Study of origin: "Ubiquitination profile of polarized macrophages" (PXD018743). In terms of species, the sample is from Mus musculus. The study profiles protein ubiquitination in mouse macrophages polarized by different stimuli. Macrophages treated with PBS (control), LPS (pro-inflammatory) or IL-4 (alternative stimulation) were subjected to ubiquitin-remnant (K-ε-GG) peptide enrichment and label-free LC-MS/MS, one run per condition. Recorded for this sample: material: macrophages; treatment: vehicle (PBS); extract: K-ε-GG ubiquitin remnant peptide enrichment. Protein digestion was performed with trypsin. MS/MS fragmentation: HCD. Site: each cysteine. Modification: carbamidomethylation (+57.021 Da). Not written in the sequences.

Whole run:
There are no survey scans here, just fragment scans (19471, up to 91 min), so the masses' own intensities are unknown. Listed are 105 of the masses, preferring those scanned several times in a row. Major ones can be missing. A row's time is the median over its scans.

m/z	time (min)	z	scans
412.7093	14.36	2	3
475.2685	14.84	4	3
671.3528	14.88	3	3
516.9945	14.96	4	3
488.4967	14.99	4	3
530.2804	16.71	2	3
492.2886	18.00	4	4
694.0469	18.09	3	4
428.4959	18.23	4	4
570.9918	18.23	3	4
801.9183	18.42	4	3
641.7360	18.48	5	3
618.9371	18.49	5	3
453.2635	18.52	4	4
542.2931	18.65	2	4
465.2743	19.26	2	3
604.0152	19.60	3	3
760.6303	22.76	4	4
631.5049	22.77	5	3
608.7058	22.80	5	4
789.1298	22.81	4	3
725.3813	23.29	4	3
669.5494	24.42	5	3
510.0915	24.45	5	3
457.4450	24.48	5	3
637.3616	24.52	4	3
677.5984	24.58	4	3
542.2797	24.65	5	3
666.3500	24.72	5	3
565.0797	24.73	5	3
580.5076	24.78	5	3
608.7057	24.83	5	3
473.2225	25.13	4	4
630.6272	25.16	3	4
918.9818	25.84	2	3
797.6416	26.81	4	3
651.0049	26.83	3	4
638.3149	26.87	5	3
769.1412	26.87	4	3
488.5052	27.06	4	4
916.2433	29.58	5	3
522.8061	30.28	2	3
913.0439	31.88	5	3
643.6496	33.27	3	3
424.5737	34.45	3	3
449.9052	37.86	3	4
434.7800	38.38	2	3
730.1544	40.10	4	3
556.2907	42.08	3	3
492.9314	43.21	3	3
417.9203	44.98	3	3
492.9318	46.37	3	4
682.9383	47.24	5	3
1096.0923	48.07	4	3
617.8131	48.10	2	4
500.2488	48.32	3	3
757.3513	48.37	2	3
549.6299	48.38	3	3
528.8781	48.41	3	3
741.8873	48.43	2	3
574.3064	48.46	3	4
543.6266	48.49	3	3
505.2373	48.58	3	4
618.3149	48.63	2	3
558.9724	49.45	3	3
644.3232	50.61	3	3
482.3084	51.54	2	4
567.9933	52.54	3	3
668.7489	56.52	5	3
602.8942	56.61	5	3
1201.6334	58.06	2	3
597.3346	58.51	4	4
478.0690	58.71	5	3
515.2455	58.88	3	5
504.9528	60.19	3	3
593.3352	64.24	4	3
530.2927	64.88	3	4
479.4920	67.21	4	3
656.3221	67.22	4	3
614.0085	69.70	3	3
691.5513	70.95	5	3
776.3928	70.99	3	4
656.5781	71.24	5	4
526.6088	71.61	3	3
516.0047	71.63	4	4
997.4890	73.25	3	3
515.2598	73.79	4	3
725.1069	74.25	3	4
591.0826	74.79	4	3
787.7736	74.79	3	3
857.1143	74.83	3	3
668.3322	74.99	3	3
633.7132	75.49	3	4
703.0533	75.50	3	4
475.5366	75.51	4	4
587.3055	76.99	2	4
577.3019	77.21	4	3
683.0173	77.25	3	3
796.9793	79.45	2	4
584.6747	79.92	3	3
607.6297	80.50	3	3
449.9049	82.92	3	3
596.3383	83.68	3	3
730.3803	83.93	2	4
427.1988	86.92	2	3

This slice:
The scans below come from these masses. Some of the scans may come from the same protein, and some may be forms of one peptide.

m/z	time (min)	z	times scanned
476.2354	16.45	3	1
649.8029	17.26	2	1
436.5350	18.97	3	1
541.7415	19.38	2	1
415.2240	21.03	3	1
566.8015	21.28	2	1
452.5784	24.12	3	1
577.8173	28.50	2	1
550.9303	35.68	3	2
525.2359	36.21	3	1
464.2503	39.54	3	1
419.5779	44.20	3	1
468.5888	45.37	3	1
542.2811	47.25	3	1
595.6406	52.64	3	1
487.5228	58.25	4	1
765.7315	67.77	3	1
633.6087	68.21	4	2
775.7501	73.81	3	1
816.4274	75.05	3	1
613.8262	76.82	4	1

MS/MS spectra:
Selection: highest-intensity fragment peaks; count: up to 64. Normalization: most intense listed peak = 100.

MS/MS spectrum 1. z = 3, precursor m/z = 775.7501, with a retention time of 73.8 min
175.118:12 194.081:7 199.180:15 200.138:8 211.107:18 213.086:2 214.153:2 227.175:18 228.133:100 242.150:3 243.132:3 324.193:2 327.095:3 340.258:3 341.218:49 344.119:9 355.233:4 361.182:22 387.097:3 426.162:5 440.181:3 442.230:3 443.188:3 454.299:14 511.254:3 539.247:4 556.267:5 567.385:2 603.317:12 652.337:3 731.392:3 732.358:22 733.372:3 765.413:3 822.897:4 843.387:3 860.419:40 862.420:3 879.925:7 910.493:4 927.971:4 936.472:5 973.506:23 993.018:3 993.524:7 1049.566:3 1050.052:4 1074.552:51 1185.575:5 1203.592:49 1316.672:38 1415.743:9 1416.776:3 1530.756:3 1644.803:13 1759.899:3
Interpreted peaks:
| m/z | ion |
|---|---|
| 175.118 | y(1) |
| 199.180 | int. LL-28 |
| 200.138 | a(2) |
| 211.107 | b(2)-17 |
| 214.153 | int. QL-28 |
| 227.175 | int. LL |
| 228.133 | b(2) |
| 242.150 | int. QL |
| 243.132 | int. LE |
| 324.193 | b(3)-17 |
| 340.258 | int. LLL |
| 341.218 | b(3) |
| 344.119 | int. NGGD |
| 355.233 | int. QLL |
| 361.182 | y(3) |
| 454.299 | b(4) |
| 567.385 | b(5) |
| 603.317 | y(4) |
| 732.358 | y(5) |
| 822.897 | y(14)^2 |
| 843.387 | y(6)-17 |
| 860.419 | y(6) |
| 879.925 | y(15)^2 |
| 910.493 | b(9) |
| 927.971 | y(16)-17^2 |
| 936.472 | y(16)^2 |
| 973.506 | y(7) |
| 993.018 | y(17)^2 |
| 1049.566 | y(18)^2 |
| 1074.552 | y(8) |
| 1185.575 | y(9)-18 |
| 1203.592 | y(9) |
| 1316.672 | y(10) |
| 1415.743 | y(11) |
| 1530.756 | y(12) |
| 1644.803 | y(14) |
Suggested sequence: VQLLLNGGDVLETLQEK(gg)GER
Posterior probability: 99%
Protein: Glutamate--cysteine ligase catalytic subunit (Gclc, P97494)

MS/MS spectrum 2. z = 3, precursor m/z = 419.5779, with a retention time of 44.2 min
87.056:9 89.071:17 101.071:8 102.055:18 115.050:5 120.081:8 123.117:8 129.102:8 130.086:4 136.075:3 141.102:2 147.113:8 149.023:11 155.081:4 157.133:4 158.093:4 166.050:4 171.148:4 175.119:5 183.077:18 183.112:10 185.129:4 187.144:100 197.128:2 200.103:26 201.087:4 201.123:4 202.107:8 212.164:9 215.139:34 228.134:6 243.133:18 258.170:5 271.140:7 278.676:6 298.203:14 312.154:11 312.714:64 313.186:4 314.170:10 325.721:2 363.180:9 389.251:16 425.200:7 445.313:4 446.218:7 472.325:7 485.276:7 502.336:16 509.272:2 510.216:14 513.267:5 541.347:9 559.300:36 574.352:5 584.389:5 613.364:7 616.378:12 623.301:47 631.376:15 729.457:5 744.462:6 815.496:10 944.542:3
Interpreted peaks:
| m/z | ion |
|---|---|
| 101.071 | immonium Q |
| 102.055 | immonium E |
| 129.102 | y(1)-18 |
| 130.086 | y(1)-17 |
| 147.113 | y(1) |
| 183.077 | b(2)-17 |
| 200.103 | b(2) |
| 313.186 | b(3) |
| 389.251 | y(2) |
| 425.200 | b(4)-17 |
| 485.276 | a(5) |
| 502.336 | y(3) |
| 513.267 | b(5) |
| 613.364 | y(4)-18 |
| 631.376 | y(4) |
| 744.462 | y(5) |
| 815.496 | y(6) |
| 944.542 | y(7) |
Suggested sequence: AQLEALELK(gg)K
Posterior probability: 99%
Protein: Probable helicase with zinc finger domain (Helz, Q6DFV5)

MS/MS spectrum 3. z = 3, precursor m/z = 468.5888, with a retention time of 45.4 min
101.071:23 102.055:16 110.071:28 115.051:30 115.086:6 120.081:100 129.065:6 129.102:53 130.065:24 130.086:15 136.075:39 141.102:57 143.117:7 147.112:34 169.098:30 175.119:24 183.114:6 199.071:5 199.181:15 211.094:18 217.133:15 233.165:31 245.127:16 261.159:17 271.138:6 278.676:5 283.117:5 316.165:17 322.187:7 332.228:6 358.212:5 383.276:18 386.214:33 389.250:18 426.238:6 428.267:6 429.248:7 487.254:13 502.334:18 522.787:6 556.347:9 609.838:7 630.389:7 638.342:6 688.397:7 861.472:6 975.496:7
Interpreted peaks:
| m/z | ion |
|---|---|
| 101.071 | immonium Q |
| 102.055 | immonium E |
| 120.081 | immonium F |
| 129.102 | y(1)-18 |
| 130.086 | y(1)-17 |
| 141.102 | a(2) |
| 147.112 | y(1) |
| 169.098 | b(2) |
| 316.165 | b(3) |
| 358.212 | int. PFL |
| 389.250 | y(2) |
| 429.248 | b(4) |
| 487.254 | int. PFLE |
| 502.334 | y(3) |
| 630.389 | y(4) |
Suggested sequence: APFLETDQLK(gg)K
Posterior probability: 95%
Protein: CD166 antigen (Alcam, Q61490)

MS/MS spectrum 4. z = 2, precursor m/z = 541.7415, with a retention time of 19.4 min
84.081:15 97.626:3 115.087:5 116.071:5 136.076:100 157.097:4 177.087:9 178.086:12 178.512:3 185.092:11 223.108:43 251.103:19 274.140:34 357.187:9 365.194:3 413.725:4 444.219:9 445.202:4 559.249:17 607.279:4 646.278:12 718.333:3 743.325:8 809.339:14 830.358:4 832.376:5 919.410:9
Interpreted peaks:
| m/z | ion |
|---|---|
| 136.076 | immonium Y |
| 157.097 | int. PS-28 |
| 177.087 | y(2) |
| 185.092 | int. PS |
| 223.108 | a(2) |
| 251.103 | b(2) |
| 274.140 | y(3) |
| 357.187 | int. GGK(gg) |
| 444.219 | int. SGGK(gg) |
| 445.202 | int. K(gg)SD |
| 607.279 | b(5) |
| 718.333 | y(6) |
| 809.339 | b(7) |
| 832.376 | y(8) |
| 919.410 | y(9) |
Suggested sequence: YSGGK(gg)SDPSA
Posterior probability: 99%
Protein: Glutamate--cysteine ligase catalytic subunit (Gclc, P97494)

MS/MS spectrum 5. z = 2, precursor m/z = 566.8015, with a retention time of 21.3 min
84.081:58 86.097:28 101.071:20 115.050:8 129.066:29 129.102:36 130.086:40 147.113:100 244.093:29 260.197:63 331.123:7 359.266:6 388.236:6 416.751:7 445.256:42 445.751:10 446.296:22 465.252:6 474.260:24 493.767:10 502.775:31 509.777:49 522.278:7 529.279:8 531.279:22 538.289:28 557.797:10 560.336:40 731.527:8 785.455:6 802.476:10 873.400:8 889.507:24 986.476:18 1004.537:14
Interpreted peaks:
| m/z | ion |
|---|---|
| 84.081 | immonium K-17 |
| 86.097 | immonium L/I |
| 101.071 | a(2) |
| 129.066 | b(2) |
| 129.102 | y(1)-18 |
| 130.086 | y(1)-17 |
| 147.113 | y(1) |
| 244.093 | b(3) |
| 260.197 | y(2) |
| 331.123 | b(4) |
| 359.266 | y(3) |
| 445.256 | y(7)^2 |
| 446.296 | y(4) |
| 493.767 | y(8)-18^2 |
| 502.775 | y(8)^2 |
| 522.278 | y(9)-18^2 |
| 531.279 | y(9)^2 |
| 557.797 | precursor-18^2 |
| 560.336 | y(5) |
| 785.455 | y(6)-17 |
| 802.476 | y(6) |
| 873.400 | b(8) |
| 889.507 | y(7) |
| 986.476 | b(9) |
| 1004.537 | y(8) |
Suggested sequence: AGDSK(gg)NSVLK
Posterior probability: 99%
Protein: Anaphase-promoting complex subunit 7 (Anapc7, Q9WVM3)

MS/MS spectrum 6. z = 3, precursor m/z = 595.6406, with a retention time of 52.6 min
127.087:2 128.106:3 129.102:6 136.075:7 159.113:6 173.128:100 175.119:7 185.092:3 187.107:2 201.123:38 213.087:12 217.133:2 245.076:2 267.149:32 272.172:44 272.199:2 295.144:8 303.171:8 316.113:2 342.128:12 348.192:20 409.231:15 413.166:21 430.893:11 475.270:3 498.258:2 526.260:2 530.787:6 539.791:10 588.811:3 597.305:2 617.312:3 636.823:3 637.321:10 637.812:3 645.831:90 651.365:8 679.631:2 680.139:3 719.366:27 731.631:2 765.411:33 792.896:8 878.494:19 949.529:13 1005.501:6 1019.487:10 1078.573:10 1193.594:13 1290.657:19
Interpreted peaks:
| m/z | ion |
|---|---|
| 173.128 | a(2) |
| 175.119 | y(1) |
| 185.092 | int. PD-28 |
| 201.123 | b(2) |
| 213.087 | int. PD |
| 245.076 | int. DE |
| 267.149 | int. FF-28 |
| 272.172 | y(2) |
| 295.144 | int. FF |
| 316.113 | int. DEA |
| 342.128 | int. PDE |
| 348.192 | b(3) |
| 409.231 | y(3) |
| 413.166 | int. PDEA |
| 475.270 | y(7)^2 |
| 530.787 | y(8)-18^2 |
| 539.791 | y(8)^2 |
| 597.305 | y(9)^2 |
| 636.823 | y(10)-18^2 |
| 637.321 | y(10)-17^2 |
| 645.831 | y(10)^2 |
| 651.365 | y(4) |
| 719.366 | y(11)^2 |
| 765.411 | y(5) |
| 792.896 | y(12)^2 |
| 878.494 | y(6) |
| 949.529 | y(7) |
| 1078.573 | y(8) |
| 1193.594 | y(9) |
| 1290.657 | y(10) |
Suggested sequence: SLFFPDEAINK(gg)HPR
Posterior probability: 99%
Protein: Glutamate--cysteine ligase catalytic subunit (Gclc, P97494)

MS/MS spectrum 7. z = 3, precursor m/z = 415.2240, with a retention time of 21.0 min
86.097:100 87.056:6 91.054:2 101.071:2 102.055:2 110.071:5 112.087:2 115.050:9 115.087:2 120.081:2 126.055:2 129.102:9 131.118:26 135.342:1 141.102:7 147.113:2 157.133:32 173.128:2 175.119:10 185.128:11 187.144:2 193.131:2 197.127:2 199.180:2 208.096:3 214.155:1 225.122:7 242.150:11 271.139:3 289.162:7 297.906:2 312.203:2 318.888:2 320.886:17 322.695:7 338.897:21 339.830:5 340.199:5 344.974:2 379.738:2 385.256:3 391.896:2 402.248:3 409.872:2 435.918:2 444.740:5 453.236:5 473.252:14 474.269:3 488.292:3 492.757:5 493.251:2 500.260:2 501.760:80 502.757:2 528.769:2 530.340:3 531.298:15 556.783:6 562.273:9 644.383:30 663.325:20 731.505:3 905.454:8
Interpreted peaks:
| m/z | ion |
|---|---|
| 86.097 | immonium L/I |
| 101.071 | immonium Q |
| 112.087 | immonium R-17 |
| 175.119 | y(1) |
| 214.155 | a(2) |
| 225.122 | b(2)-17 |
| 242.150 | b(2) |
| 312.203 | int. PK(gg)-28 |
| 340.199 | int. PK(gg) |
| 402.248 | y(3) |
| 453.236 | y(6)^2 |
| 492.757 | y(7)-18^2 |
| 493.251 | y(7)-17^2 |
| 501.760 | y(7)^2 |
| 556.783 | y(8)-18^2 |
| 562.273 | y(4) |
| 663.325 | y(5) |
| 905.454 | y(6) |
Suggested sequence: IQPK(gg)TCQVR
Posterior probability: 99%
Protein: BBSome complex member BBS7 (Bbs7, Q8K2G4)

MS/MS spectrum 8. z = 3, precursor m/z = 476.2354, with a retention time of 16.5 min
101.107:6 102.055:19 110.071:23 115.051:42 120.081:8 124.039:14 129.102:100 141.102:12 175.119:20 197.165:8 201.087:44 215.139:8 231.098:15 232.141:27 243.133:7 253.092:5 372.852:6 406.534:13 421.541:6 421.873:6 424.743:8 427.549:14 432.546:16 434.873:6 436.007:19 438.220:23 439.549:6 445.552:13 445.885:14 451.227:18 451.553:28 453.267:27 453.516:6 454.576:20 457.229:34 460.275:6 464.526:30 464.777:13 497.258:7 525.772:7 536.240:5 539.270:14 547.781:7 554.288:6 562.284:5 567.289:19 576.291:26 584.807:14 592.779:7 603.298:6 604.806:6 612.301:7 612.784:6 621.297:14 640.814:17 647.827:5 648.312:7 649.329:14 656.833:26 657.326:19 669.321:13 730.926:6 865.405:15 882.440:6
Interpreted peaks:
| m/z | ion |
|---|---|
| 101.107 | a(1) |
| 102.055 | immonium E |
| 110.071 | immonium H |
| 201.087 | y(2)-18 |
| 554.288 | b(8)^2 |
| 562.284 | y(4) |
| 604.806 | b(9)^2 |
| 669.321 | b(10)^2 |
| 865.405 | b(7) |
Suggested sequence: KLEENNHK(gg)TEA
Posterior probability: 60%
Protein: CD166 antigen (Alcam, Q61490), if the peptide is right

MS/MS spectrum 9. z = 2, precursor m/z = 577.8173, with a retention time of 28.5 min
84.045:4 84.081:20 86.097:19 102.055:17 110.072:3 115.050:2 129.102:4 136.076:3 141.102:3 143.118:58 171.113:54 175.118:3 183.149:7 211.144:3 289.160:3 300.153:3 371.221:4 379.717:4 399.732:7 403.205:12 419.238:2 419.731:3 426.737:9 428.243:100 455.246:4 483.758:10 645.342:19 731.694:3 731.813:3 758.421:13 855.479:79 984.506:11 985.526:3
Interpreted peaks:
| m/z | ion |
|---|---|
| 84.045 | immonium E-18 |
| 86.097 | immonium L/I |
| 102.055 | immonium E |
| 143.118 | a(2) |
| 171.113 | b(2) |
| 175.118 | y(1) |
| 183.149 | int. PL-28 |
| 211.144 | int. PL |
| 289.160 | y(2) |
| 300.153 | b(3) |
| 379.717 | y(5)^2 |
| 403.205 | y(3) |
| 419.731 | y(6)-17^2 |
| 428.243 | y(6)^2 |
| 483.758 | y(7)-18^2 |
| 645.342 | y(4) |
| 758.421 | y(5) |
| 855.479 | y(6) |
Suggested sequence: GLEPLK(gg)NNR
Posterior probability: 99%
Protein: Glutamate--cysteine ligase catalytic subunit (Gclc, P97494)

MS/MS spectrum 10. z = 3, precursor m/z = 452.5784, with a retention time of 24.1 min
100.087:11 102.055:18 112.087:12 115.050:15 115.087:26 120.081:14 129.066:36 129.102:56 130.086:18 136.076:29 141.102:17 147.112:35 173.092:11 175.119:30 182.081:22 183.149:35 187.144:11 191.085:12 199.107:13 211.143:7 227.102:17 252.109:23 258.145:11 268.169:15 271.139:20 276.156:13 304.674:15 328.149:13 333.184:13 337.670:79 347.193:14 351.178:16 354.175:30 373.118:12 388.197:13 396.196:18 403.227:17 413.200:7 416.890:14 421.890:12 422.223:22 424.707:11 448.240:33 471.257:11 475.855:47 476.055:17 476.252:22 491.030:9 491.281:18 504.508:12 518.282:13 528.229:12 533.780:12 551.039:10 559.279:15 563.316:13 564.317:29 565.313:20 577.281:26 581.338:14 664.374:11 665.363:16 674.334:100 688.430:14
Interpreted peaks:
| m/z | ion |
|---|---|
| 102.055 | immonium E |
| 129.102 | y(1)-18 |
| 130.086 | y(1)-17 |
| 147.112 | y(1) |
| 258.145 | y(2)-18 |
| 276.156 | y(2) |
| 328.149 | int. TPE |
| 333.184 | b(5)-17^2 |
| 337.670 | y(6)^2 |
| 347.193 | y(3) |
| 354.175 | b(2)-17 |
| 388.197 | y(7)^2 |
| 448.240 | y(4) |
| 528.229 | int. PETAE |
| 564.317 | b(4)-17 |
| 577.281 | y(5) |
| 581.338 | b(4) |
| 664.374 | b(5)-18 |
| 665.363 | b(5)-17 |
| 674.334 | y(6) |
Suggested sequence: QK(gg)PITPETAEK
Posterior probability: 99%
Protein: Cell division control protein 42 homolog (Cdc42, P60766)

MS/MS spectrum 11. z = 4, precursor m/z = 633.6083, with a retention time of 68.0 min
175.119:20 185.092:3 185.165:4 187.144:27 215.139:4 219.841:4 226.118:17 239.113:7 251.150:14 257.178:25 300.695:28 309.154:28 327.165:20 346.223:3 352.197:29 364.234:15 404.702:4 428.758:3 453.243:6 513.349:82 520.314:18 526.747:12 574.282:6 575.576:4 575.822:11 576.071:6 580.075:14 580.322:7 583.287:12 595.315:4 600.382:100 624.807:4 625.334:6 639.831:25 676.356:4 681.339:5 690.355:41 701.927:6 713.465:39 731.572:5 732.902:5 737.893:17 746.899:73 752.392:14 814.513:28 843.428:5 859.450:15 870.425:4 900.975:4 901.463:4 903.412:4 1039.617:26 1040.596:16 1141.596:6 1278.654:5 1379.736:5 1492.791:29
Interpreted peaks: no ion series assigned
Suggested sequence: no confident match

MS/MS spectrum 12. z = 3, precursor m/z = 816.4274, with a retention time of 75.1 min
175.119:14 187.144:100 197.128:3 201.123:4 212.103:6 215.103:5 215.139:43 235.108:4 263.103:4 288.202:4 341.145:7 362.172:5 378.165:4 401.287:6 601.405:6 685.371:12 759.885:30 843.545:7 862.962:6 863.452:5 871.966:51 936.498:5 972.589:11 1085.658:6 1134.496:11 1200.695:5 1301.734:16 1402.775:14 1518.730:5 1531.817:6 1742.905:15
Interpreted peaks:
| m/z | ion |
|---|---|
| 175.119 | y(1) |
| 187.144 | a(2) |
| 197.128 | b(2)-18 |
| 201.123 | int. SL |
| 212.103 | int. PN |
| 215.103 | int. VD |
| 215.139 | b(2) |
| 235.108 | int. DF-28 |
| 263.103 | int. DF |
| 288.202 | y(2) |
| 341.145 | int. EPN |
| 362.172 | int. VDF |
| 401.287 | y(3) |
| 601.405 | y(5) |
| 843.545 | y(6) |
| 862.962 | y(14)-18^2 |
| 863.452 | y(14)-17^2 |
| 871.966 | y(14)^2 |
| 936.498 | y(15)^2 |
| 972.589 | y(7) |
| 1085.658 | y(8) |
| 1200.695 | y(9) |
| 1301.734 | y(10) |
| 1402.775 | y(11) |
| 1531.817 | y(12) |
| 1742.905 | y(14) |
Suggested sequence: TIVDFEPNETTDLEK(gg)SLLIR
Posterior probability: 99%
Protein: Probable helicase with zinc finger domain (Helz, Q6DFV5)

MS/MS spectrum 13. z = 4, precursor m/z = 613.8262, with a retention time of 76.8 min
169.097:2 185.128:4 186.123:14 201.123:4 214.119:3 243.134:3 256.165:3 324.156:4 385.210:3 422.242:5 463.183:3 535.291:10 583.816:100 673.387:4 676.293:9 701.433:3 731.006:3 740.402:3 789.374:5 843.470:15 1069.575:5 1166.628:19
Interpreted peaks:
| m/z | ion |
|---|---|
| 185.128 | int. AI |
| 186.123 | a(2) |
| 214.119 | b(2) |
| 243.134 | int. LE |
| 256.165 | int. LAA |
| 324.156 | int. EPP |
| 385.210 | int. AALE |
| 422.242 | y(5)^2 |
| 463.183 | int. FDEA |
| 535.291 | y(7)^2 |
| 583.816 | y(8)^2 |
| 676.293 | b(6) |
| 740.402 | y(11)^2 |
| 789.374 | b(7) |
| 1069.575 | y(7) |
| 1166.628 | y(8) |
Suggested sequence: NVFDEAILAALEPPEPK(gg)K(gg)SR
Posterior probability: 40%
Protein: Cell division control protein 42 homolog (Cdc42, P60766), if the peptide is right

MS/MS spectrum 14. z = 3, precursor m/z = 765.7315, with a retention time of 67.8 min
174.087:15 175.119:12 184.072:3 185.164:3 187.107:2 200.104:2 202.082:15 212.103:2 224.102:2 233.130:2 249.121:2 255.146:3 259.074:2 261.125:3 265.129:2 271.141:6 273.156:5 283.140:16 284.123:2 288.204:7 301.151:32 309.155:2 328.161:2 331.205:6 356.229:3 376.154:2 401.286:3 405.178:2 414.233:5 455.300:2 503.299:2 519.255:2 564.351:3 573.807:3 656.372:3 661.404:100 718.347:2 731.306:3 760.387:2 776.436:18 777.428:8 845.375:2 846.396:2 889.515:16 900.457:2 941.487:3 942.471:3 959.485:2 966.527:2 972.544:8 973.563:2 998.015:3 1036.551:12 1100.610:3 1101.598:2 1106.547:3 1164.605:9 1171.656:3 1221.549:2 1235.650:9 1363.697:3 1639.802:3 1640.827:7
Interpreted peaks:
| m/z | ion |
|---|---|
| 174.087 | a(2) |
| 175.119 | y(1) |
| 184.072 | b(2)-18 |
| 187.107 | int. SV |
| 200.104 | int. QA |
| 202.082 | b(2) |
| 233.130 | int. M(ox)L-28 |
| 261.125 | int. M(ox)L |
| 273.156 | a(3) |
| 283.140 | b(3)-18 |
| 284.123 | b(3)-17 |
| 288.204 | y(2) |
| 301.151 | b(3) |
| 328.161 | int. QAQ |
| 331.205 | y(5)^2 |
| 356.229 | int. LK(gg) |
| 376.154 | int. M(ox)LD |
| 401.286 | y(3) |
| 405.178 | int. FEQ |
| 414.233 | b(4) |
| 455.300 | int. VLK(gg) |
| 503.299 | int. LK(gg)F |
| 519.255 | int. K(gg)FE |
| 564.351 | y(4) |
| 573.807 | y(9)-18^2 |
| 656.372 | b(5) |
| 661.404 | y(5) |
| 760.387 | b(12)^2 |
| 776.436 | y(6) |
| 889.515 | y(7) |
| 941.487 | y(14)^2 |
| 998.015 | y(15)^2 |
| 1036.551 | y(8) |
| 1100.610 | y(9)-64 |
| 1164.605 | y(9) |
| 1171.656 | y(10)-64 |
| 1235.650 | y(10) |
| 1363.697 | y(11) |
| 1639.802 | y(13) |
Suggested sequence: NSVLK(gg)FEQAQM(ox)LDPYLIR
Posterior probability: 99%
Protein: Anaphase-promoting complex subunit 7 (Anapc7, Q9WVM3)

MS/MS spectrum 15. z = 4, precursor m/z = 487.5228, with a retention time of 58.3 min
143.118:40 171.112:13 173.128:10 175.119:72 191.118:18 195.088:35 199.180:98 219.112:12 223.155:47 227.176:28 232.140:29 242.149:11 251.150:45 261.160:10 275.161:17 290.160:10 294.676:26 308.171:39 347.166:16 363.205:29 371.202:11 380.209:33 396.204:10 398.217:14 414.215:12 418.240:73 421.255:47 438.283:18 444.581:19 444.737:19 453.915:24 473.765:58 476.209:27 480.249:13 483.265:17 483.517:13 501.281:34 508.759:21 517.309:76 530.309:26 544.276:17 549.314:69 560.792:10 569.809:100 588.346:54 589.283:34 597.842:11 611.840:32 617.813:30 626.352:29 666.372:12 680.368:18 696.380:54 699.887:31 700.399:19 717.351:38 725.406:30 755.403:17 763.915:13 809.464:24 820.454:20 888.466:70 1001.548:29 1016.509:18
Interpreted peaks:
| m/z | ion |
|---|---|
| 143.118 | int. GI-28 |
| 171.112 | int. GI |
| 175.119 | y(1) |
| 195.088 | b(2) |
| 199.180 | int. IL-28 |
| 223.155 | int. LH-28 |
| 227.176 | int. IL |
| 242.149 | int. LQ |
| 251.150 | int. LH |
| 261.160 | int. FL |
| 275.161 | b(5)^2 |
| 290.160 | b(3)-18 |
| 294.676 | y(5)^2 |
| 308.171 | b(3) |
| 363.205 | y(6)^2 |
| 380.209 | y(9)^3 |
| 398.217 | int. FLH |
| 414.215 | int. HIY |
| 418.240 | y(3) |
| 421.255 | b(4) |
| 444.737 | y(7)^2 |
| 453.915 | b(11)^3 |
| 473.765 | b(8)^2 |
| 483.265 | precursor-17^4 |
| 483.517 | precursor-17^4 M+1 |
| 501.281 | y(8)^2 |
| 517.309 | y(4) |
| 530.309 | b(9)^2 |
| 549.314 | b(5) |
| 569.809 | y(9)^2 |
| 588.346 | y(5) |
| 611.840 | b(10)^2 |
| 626.352 | y(10)^2 |
| 680.368 | b(11)^2 |
| 696.380 | b(6) |
| 699.887 | y(11)^2 |
| 725.406 | y(6) |
| 755.403 | y(12)-17^2 |
| 763.915 | y(12)^2 |
| 809.464 | b(7) |
| 820.454 | y(13)^2 |
| 888.466 | y(7) |
| 1001.548 | y(8) |
Suggested sequence: HGILQFLHIYHAVKDR
Posterior probability: 99%
Protein: Glutamate--cysteine ligase catalytic subunit (Gclc, P97494)

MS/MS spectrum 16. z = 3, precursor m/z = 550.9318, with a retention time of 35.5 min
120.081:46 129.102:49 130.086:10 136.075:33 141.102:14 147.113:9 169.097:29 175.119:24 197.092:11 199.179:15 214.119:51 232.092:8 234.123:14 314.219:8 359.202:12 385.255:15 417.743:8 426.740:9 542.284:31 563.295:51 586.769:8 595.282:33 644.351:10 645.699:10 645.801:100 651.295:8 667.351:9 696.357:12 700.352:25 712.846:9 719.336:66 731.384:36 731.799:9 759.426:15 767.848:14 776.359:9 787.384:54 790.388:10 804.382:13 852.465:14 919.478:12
Interpreted peaks:
| m/z | ion |
|---|---|
| 120.081 | immonium F |
| 175.119 | y(1) |
| 197.092 | b(2)-17 |
| 214.119 | b(2) |
| 359.202 | y(3) |
| 563.295 | y(5) |
| 586.769 | y(9)-17^2 |
| 595.282 | y(9)^2 |
| 645.801 | y(10)^2 |
| 651.295 | int. FTCK(gg) |
| 700.352 | y(6) |
| 719.336 | y(11)^2 |
| 767.848 | y(12)-17^2 |
| 776.359 | y(12)^2 |
| 787.384 | y(7) |
Suggested sequence: VNFTCK(gg)SHGFSPR
Posterior probability: 99%
Protein: Tyrosine-protein phosphatase non-receptor type substrate 1 (Sirpa, P97797)

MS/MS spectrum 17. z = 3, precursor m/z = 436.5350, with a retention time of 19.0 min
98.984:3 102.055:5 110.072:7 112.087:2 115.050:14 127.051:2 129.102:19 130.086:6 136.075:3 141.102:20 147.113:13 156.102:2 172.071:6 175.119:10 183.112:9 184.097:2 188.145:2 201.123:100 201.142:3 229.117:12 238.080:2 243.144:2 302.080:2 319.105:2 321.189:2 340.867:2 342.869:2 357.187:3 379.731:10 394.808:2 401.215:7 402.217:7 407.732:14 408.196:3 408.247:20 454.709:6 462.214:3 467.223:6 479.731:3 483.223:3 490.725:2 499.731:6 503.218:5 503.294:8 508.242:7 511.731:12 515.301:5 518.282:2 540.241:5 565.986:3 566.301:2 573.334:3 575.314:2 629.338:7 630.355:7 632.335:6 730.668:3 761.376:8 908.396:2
Interpreted peaks:
| m/z | ion |
|---|---|
| 102.055 | immonium E |
| 129.102 | y(1)-18 |
| 130.086 | y(1)-17 |
| 147.113 | y(1) |
| 172.071 | int. GN |
| 201.123 | a(2) |
| 229.117 | b(2) |
| 319.105 | int. GNM(ox) |
| 357.187 | int. NK(gg) |
| 454.709 | y(6)^2 |
| 479.731 | y(7)-64^2 |
| 503.218 | y(7)-17^2 |
| 503.294 | y(3) |
| 508.242 | y(8)-64^2 |
| 511.731 | y(7)^2 |
| 540.241 | y(8)^2 |
| 632.335 | y(4) |
| 761.376 | y(5) |
Suggested sequence: DLGNM(ox)EENK(gg)K
Posterior probability: 99%
Protein: CD166 antigen (Alcam, Q61490)

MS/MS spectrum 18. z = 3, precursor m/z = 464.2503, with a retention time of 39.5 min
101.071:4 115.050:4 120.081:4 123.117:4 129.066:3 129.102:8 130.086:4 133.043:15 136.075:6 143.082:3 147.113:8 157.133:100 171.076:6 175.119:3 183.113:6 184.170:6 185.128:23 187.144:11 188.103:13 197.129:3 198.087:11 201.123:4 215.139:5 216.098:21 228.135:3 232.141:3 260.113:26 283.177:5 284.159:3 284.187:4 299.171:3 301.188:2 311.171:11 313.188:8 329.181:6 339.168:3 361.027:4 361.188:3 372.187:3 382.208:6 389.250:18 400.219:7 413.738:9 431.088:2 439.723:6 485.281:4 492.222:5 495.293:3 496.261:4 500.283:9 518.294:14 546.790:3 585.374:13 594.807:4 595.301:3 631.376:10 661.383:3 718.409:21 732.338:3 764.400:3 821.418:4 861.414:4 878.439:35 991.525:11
Interpreted peaks:
| m/z | ion |
|---|---|
| 129.102 | y(1)-18 |
| 130.086 | y(1)-17 |
| 133.043 | immonium C(cam) |
| 147.113 | y(1) |
| 157.133 | a(2) |
| 183.113 | int. SL-18 |
| 185.128 | b(2) |
| 187.144 | int. TI-28 |
| 188.103 | int. NT-28 |
| 197.129 | int. TI-18 |
| 198.087 | int. NT-18 |
| 201.123 | int. SL |
| 215.139 | int. TI |
| 216.098 | int. NT |
| 228.135 | int. IN |
| 299.171 | b(3) |
| 311.171 | int. INT-18 |
| 329.181 | int. INT |
| 372.187 | int. EK(gg) |
| 382.208 | b(4)-18 |
| 389.250 | y(2) |
| 400.219 | b(4) |
| 439.723 | y(6)^2 |
| 495.293 | b(5)-18 |
| 496.261 | y(7)^2 |
| 500.283 | y(3)-18 |
| 518.294 | y(3) |
| 546.790 | y(8)^2 |
| 594.807 | y(9)-18^2 |
| 595.301 | y(9)-17^2 |
| 631.376 | y(4) |
| 718.409 | y(5) |
| 861.414 | y(6)-17 |
| 878.439 | y(6) |
| 991.525 | y(7) |
Suggested sequence: AINTICSLEK(gg)K
Posterior probability: 99%
Protein: Anaphase-promoting complex subunit 7 (Anapc7, Q9WVM3)

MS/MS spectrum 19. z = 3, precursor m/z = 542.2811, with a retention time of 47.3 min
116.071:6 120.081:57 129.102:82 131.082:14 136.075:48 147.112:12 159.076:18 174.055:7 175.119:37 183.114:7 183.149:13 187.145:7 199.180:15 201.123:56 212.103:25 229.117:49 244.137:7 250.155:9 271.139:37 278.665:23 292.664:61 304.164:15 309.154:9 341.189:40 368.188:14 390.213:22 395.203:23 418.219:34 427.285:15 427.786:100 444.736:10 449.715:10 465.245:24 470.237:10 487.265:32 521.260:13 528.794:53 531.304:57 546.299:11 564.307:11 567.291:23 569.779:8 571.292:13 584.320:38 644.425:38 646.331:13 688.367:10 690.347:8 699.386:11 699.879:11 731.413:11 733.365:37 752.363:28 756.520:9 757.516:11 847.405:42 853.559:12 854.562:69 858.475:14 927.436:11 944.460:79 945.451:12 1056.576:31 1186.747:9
Interpreted peaks:
| m/z | ion |
|---|---|
| 120.081 | immonium F |
| 175.119 | y(1) |
| 244.137 | b(3)^2 |
| 292.664 | b(4)^2 |
| 309.154 | int. PPN |
| 341.189 | b(5)^2 |
| 390.213 | b(2) |
| 418.219 | y(3) |
| 470.237 | b(3)-17 |
| 487.265 | b(3) |
| 521.260 | y(9)^2 |
| 531.304 | y(4) |
| 567.291 | b(4)-17 |
| 584.320 | b(4) |
| 646.331 | y(5) |
| 733.365 | y(6) |
| 847.405 | y(7) |
| 927.436 | y(8)-17 |
| 944.460 | y(8) |
Suggested sequence: FK(gg)PPPPNSDIGWR
Posterior probability: 99%
Protein: Glutamate--cysteine ligase catalytic subunit (Gclc, P97494)

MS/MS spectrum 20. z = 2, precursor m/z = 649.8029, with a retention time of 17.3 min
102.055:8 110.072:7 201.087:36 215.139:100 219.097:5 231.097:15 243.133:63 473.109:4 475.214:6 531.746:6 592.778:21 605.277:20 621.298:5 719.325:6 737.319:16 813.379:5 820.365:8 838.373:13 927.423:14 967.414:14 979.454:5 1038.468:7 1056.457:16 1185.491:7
Interpreted peaks:
| m/z | ion |
|---|---|
| 102.055 | immonium E |
| 110.072 | immonium H |
| 201.087 | y(2)-18 |
| 215.139 | a(2) |
| 219.097 | y(2) |
| 231.097 | int. TE |
| 243.133 | b(2) |
| 531.746 | b(8)-18^2 |
| 605.277 | b(9)^2 |
| 737.319 | b(6) |
| 813.379 | y(6) |
| 927.423 | y(7) |
| 979.454 | b(7) |
| 1038.468 | y(8)-18 |
| 1056.457 | y(8) |
| 1185.491 | y(9) |
Suggested sequence: LEENNHK(gg)TEA
Posterior probability: 99%
Protein: CD166 antigen (Alcam, Q61490)

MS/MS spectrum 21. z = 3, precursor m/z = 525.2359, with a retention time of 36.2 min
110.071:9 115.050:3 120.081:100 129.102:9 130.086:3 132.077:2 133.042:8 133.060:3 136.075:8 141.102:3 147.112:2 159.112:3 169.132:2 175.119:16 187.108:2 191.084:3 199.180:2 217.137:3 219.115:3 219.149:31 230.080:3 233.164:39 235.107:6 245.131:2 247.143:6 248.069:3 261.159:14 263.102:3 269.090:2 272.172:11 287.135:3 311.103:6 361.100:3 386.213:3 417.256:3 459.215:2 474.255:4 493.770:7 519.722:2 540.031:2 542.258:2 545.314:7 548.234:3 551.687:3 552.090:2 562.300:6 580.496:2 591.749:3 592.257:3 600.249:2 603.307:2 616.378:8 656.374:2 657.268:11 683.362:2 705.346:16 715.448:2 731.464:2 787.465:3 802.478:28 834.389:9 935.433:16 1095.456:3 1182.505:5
Interpreted peaks:
| m/z | ion |
|---|---|
| 120.081 | immonium F |
| 133.042 | immonium C(cam) |
| 175.119 | y(1) |
| 217.137 | int. LM-28 |
| 233.164 | a(2) |
| 245.131 | int. LM |
| 248.069 | int. SC |
| 261.159 | b(2) |
| 417.256 | y(2) |
| 459.215 | y(6)-18^2 |
| 545.314 | y(3) |
| 548.234 | y(7)^2 |
| 591.749 | y(8)^2 |
| 657.268 | y(9)^2 |
| 705.346 | y(4) |
| 834.389 | y(5) |
| 935.433 | y(6) |
| 1095.456 | y(7) |
| 1182.505 | y(8) |
Suggested sequence: FLMSCTECQK(gg)R
Posterior probability: 99%
Protein: Nucleolar protein 4-like (Nol4l, Q3UH85)

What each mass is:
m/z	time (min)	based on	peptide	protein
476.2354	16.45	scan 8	KLEENNHK(gg)TEA (uncertain)	Alcam, if the peptide is right
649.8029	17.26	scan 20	LEENNHK(gg)TEA	Alcam
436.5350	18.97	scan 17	DLGNM(ox)EENK(gg)K	Alcam
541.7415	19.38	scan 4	YSGGK(gg)SDPSA	Gclc
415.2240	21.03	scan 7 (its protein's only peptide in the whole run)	IQPK(gg)TCQVR	Bbs7 (rests on one peptide)
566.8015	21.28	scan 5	AGDSK(gg)NSVLK	Anapc7
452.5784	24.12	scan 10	QK(gg)PITPETAEK	Cdc42
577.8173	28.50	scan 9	GLEPLK(gg)NNR	Gclc
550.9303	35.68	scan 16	VNFTCK(gg)SHGFSPR	Sirpa
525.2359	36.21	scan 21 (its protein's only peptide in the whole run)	FLMSCTECQK(gg)R	Nol4l (rests on one peptide)
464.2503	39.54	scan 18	AINTICSLEK(gg)K	Anapc7
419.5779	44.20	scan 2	AQLEALELK(gg)K	Helz
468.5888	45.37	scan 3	APFLETDQLK(gg)K	Alcam
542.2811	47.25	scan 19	FK(gg)PPPPNSDIGWR	Gclc
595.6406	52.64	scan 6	SLFFPDEAINK(gg)HPR	Gclc
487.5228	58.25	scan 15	HGILQFLHIYHAVKDR	Gclc
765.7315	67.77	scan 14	NSVLK(gg)FEQAQM(ox)LDPYLIR	Anapc7
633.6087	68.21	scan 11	unknown	-
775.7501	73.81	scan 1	VQLLLNGGDVLETLQEK(gg)GER	Gclc
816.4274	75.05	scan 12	TIVDFEPNETTDLEK(gg)SLLIR	Helz
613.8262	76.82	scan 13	NVFDEAILAALEPPEPK(gg)K(gg)SR (only a guess)	Cdc42, if the peptide is right

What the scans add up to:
- Scans 1, 4, 6, 9, 15 and 19: 6 peptides of Glutamate--cysteine ligase catalytic subunit (Gclc, P97494). These scans cover residues 25-40, 65-84, 172-185, 313-321, 411-423 and 628-637 of its 637 residues.
- Scans 2 and 12: 2 peptides of Probable helicase with zinc finger domain (Helz, Q6DFV5). These scans cover residues 412-431 and 1087-1096 of its 1964 residues.
- Scans 3, 17 and 20: 3 peptides of CD166 antigen (Alcam, Q61490). These scans cover residues 143-153 and 564-583 of its 583 residues. Scan 8 may belong here too.
- Scans 5, 14 and 18: 3 peptides of Anaphase-promoting complex subunit 7 (Anapc7, Q9WVM3). These scans cover residues 220-230 and 250-272 of its 565 residues.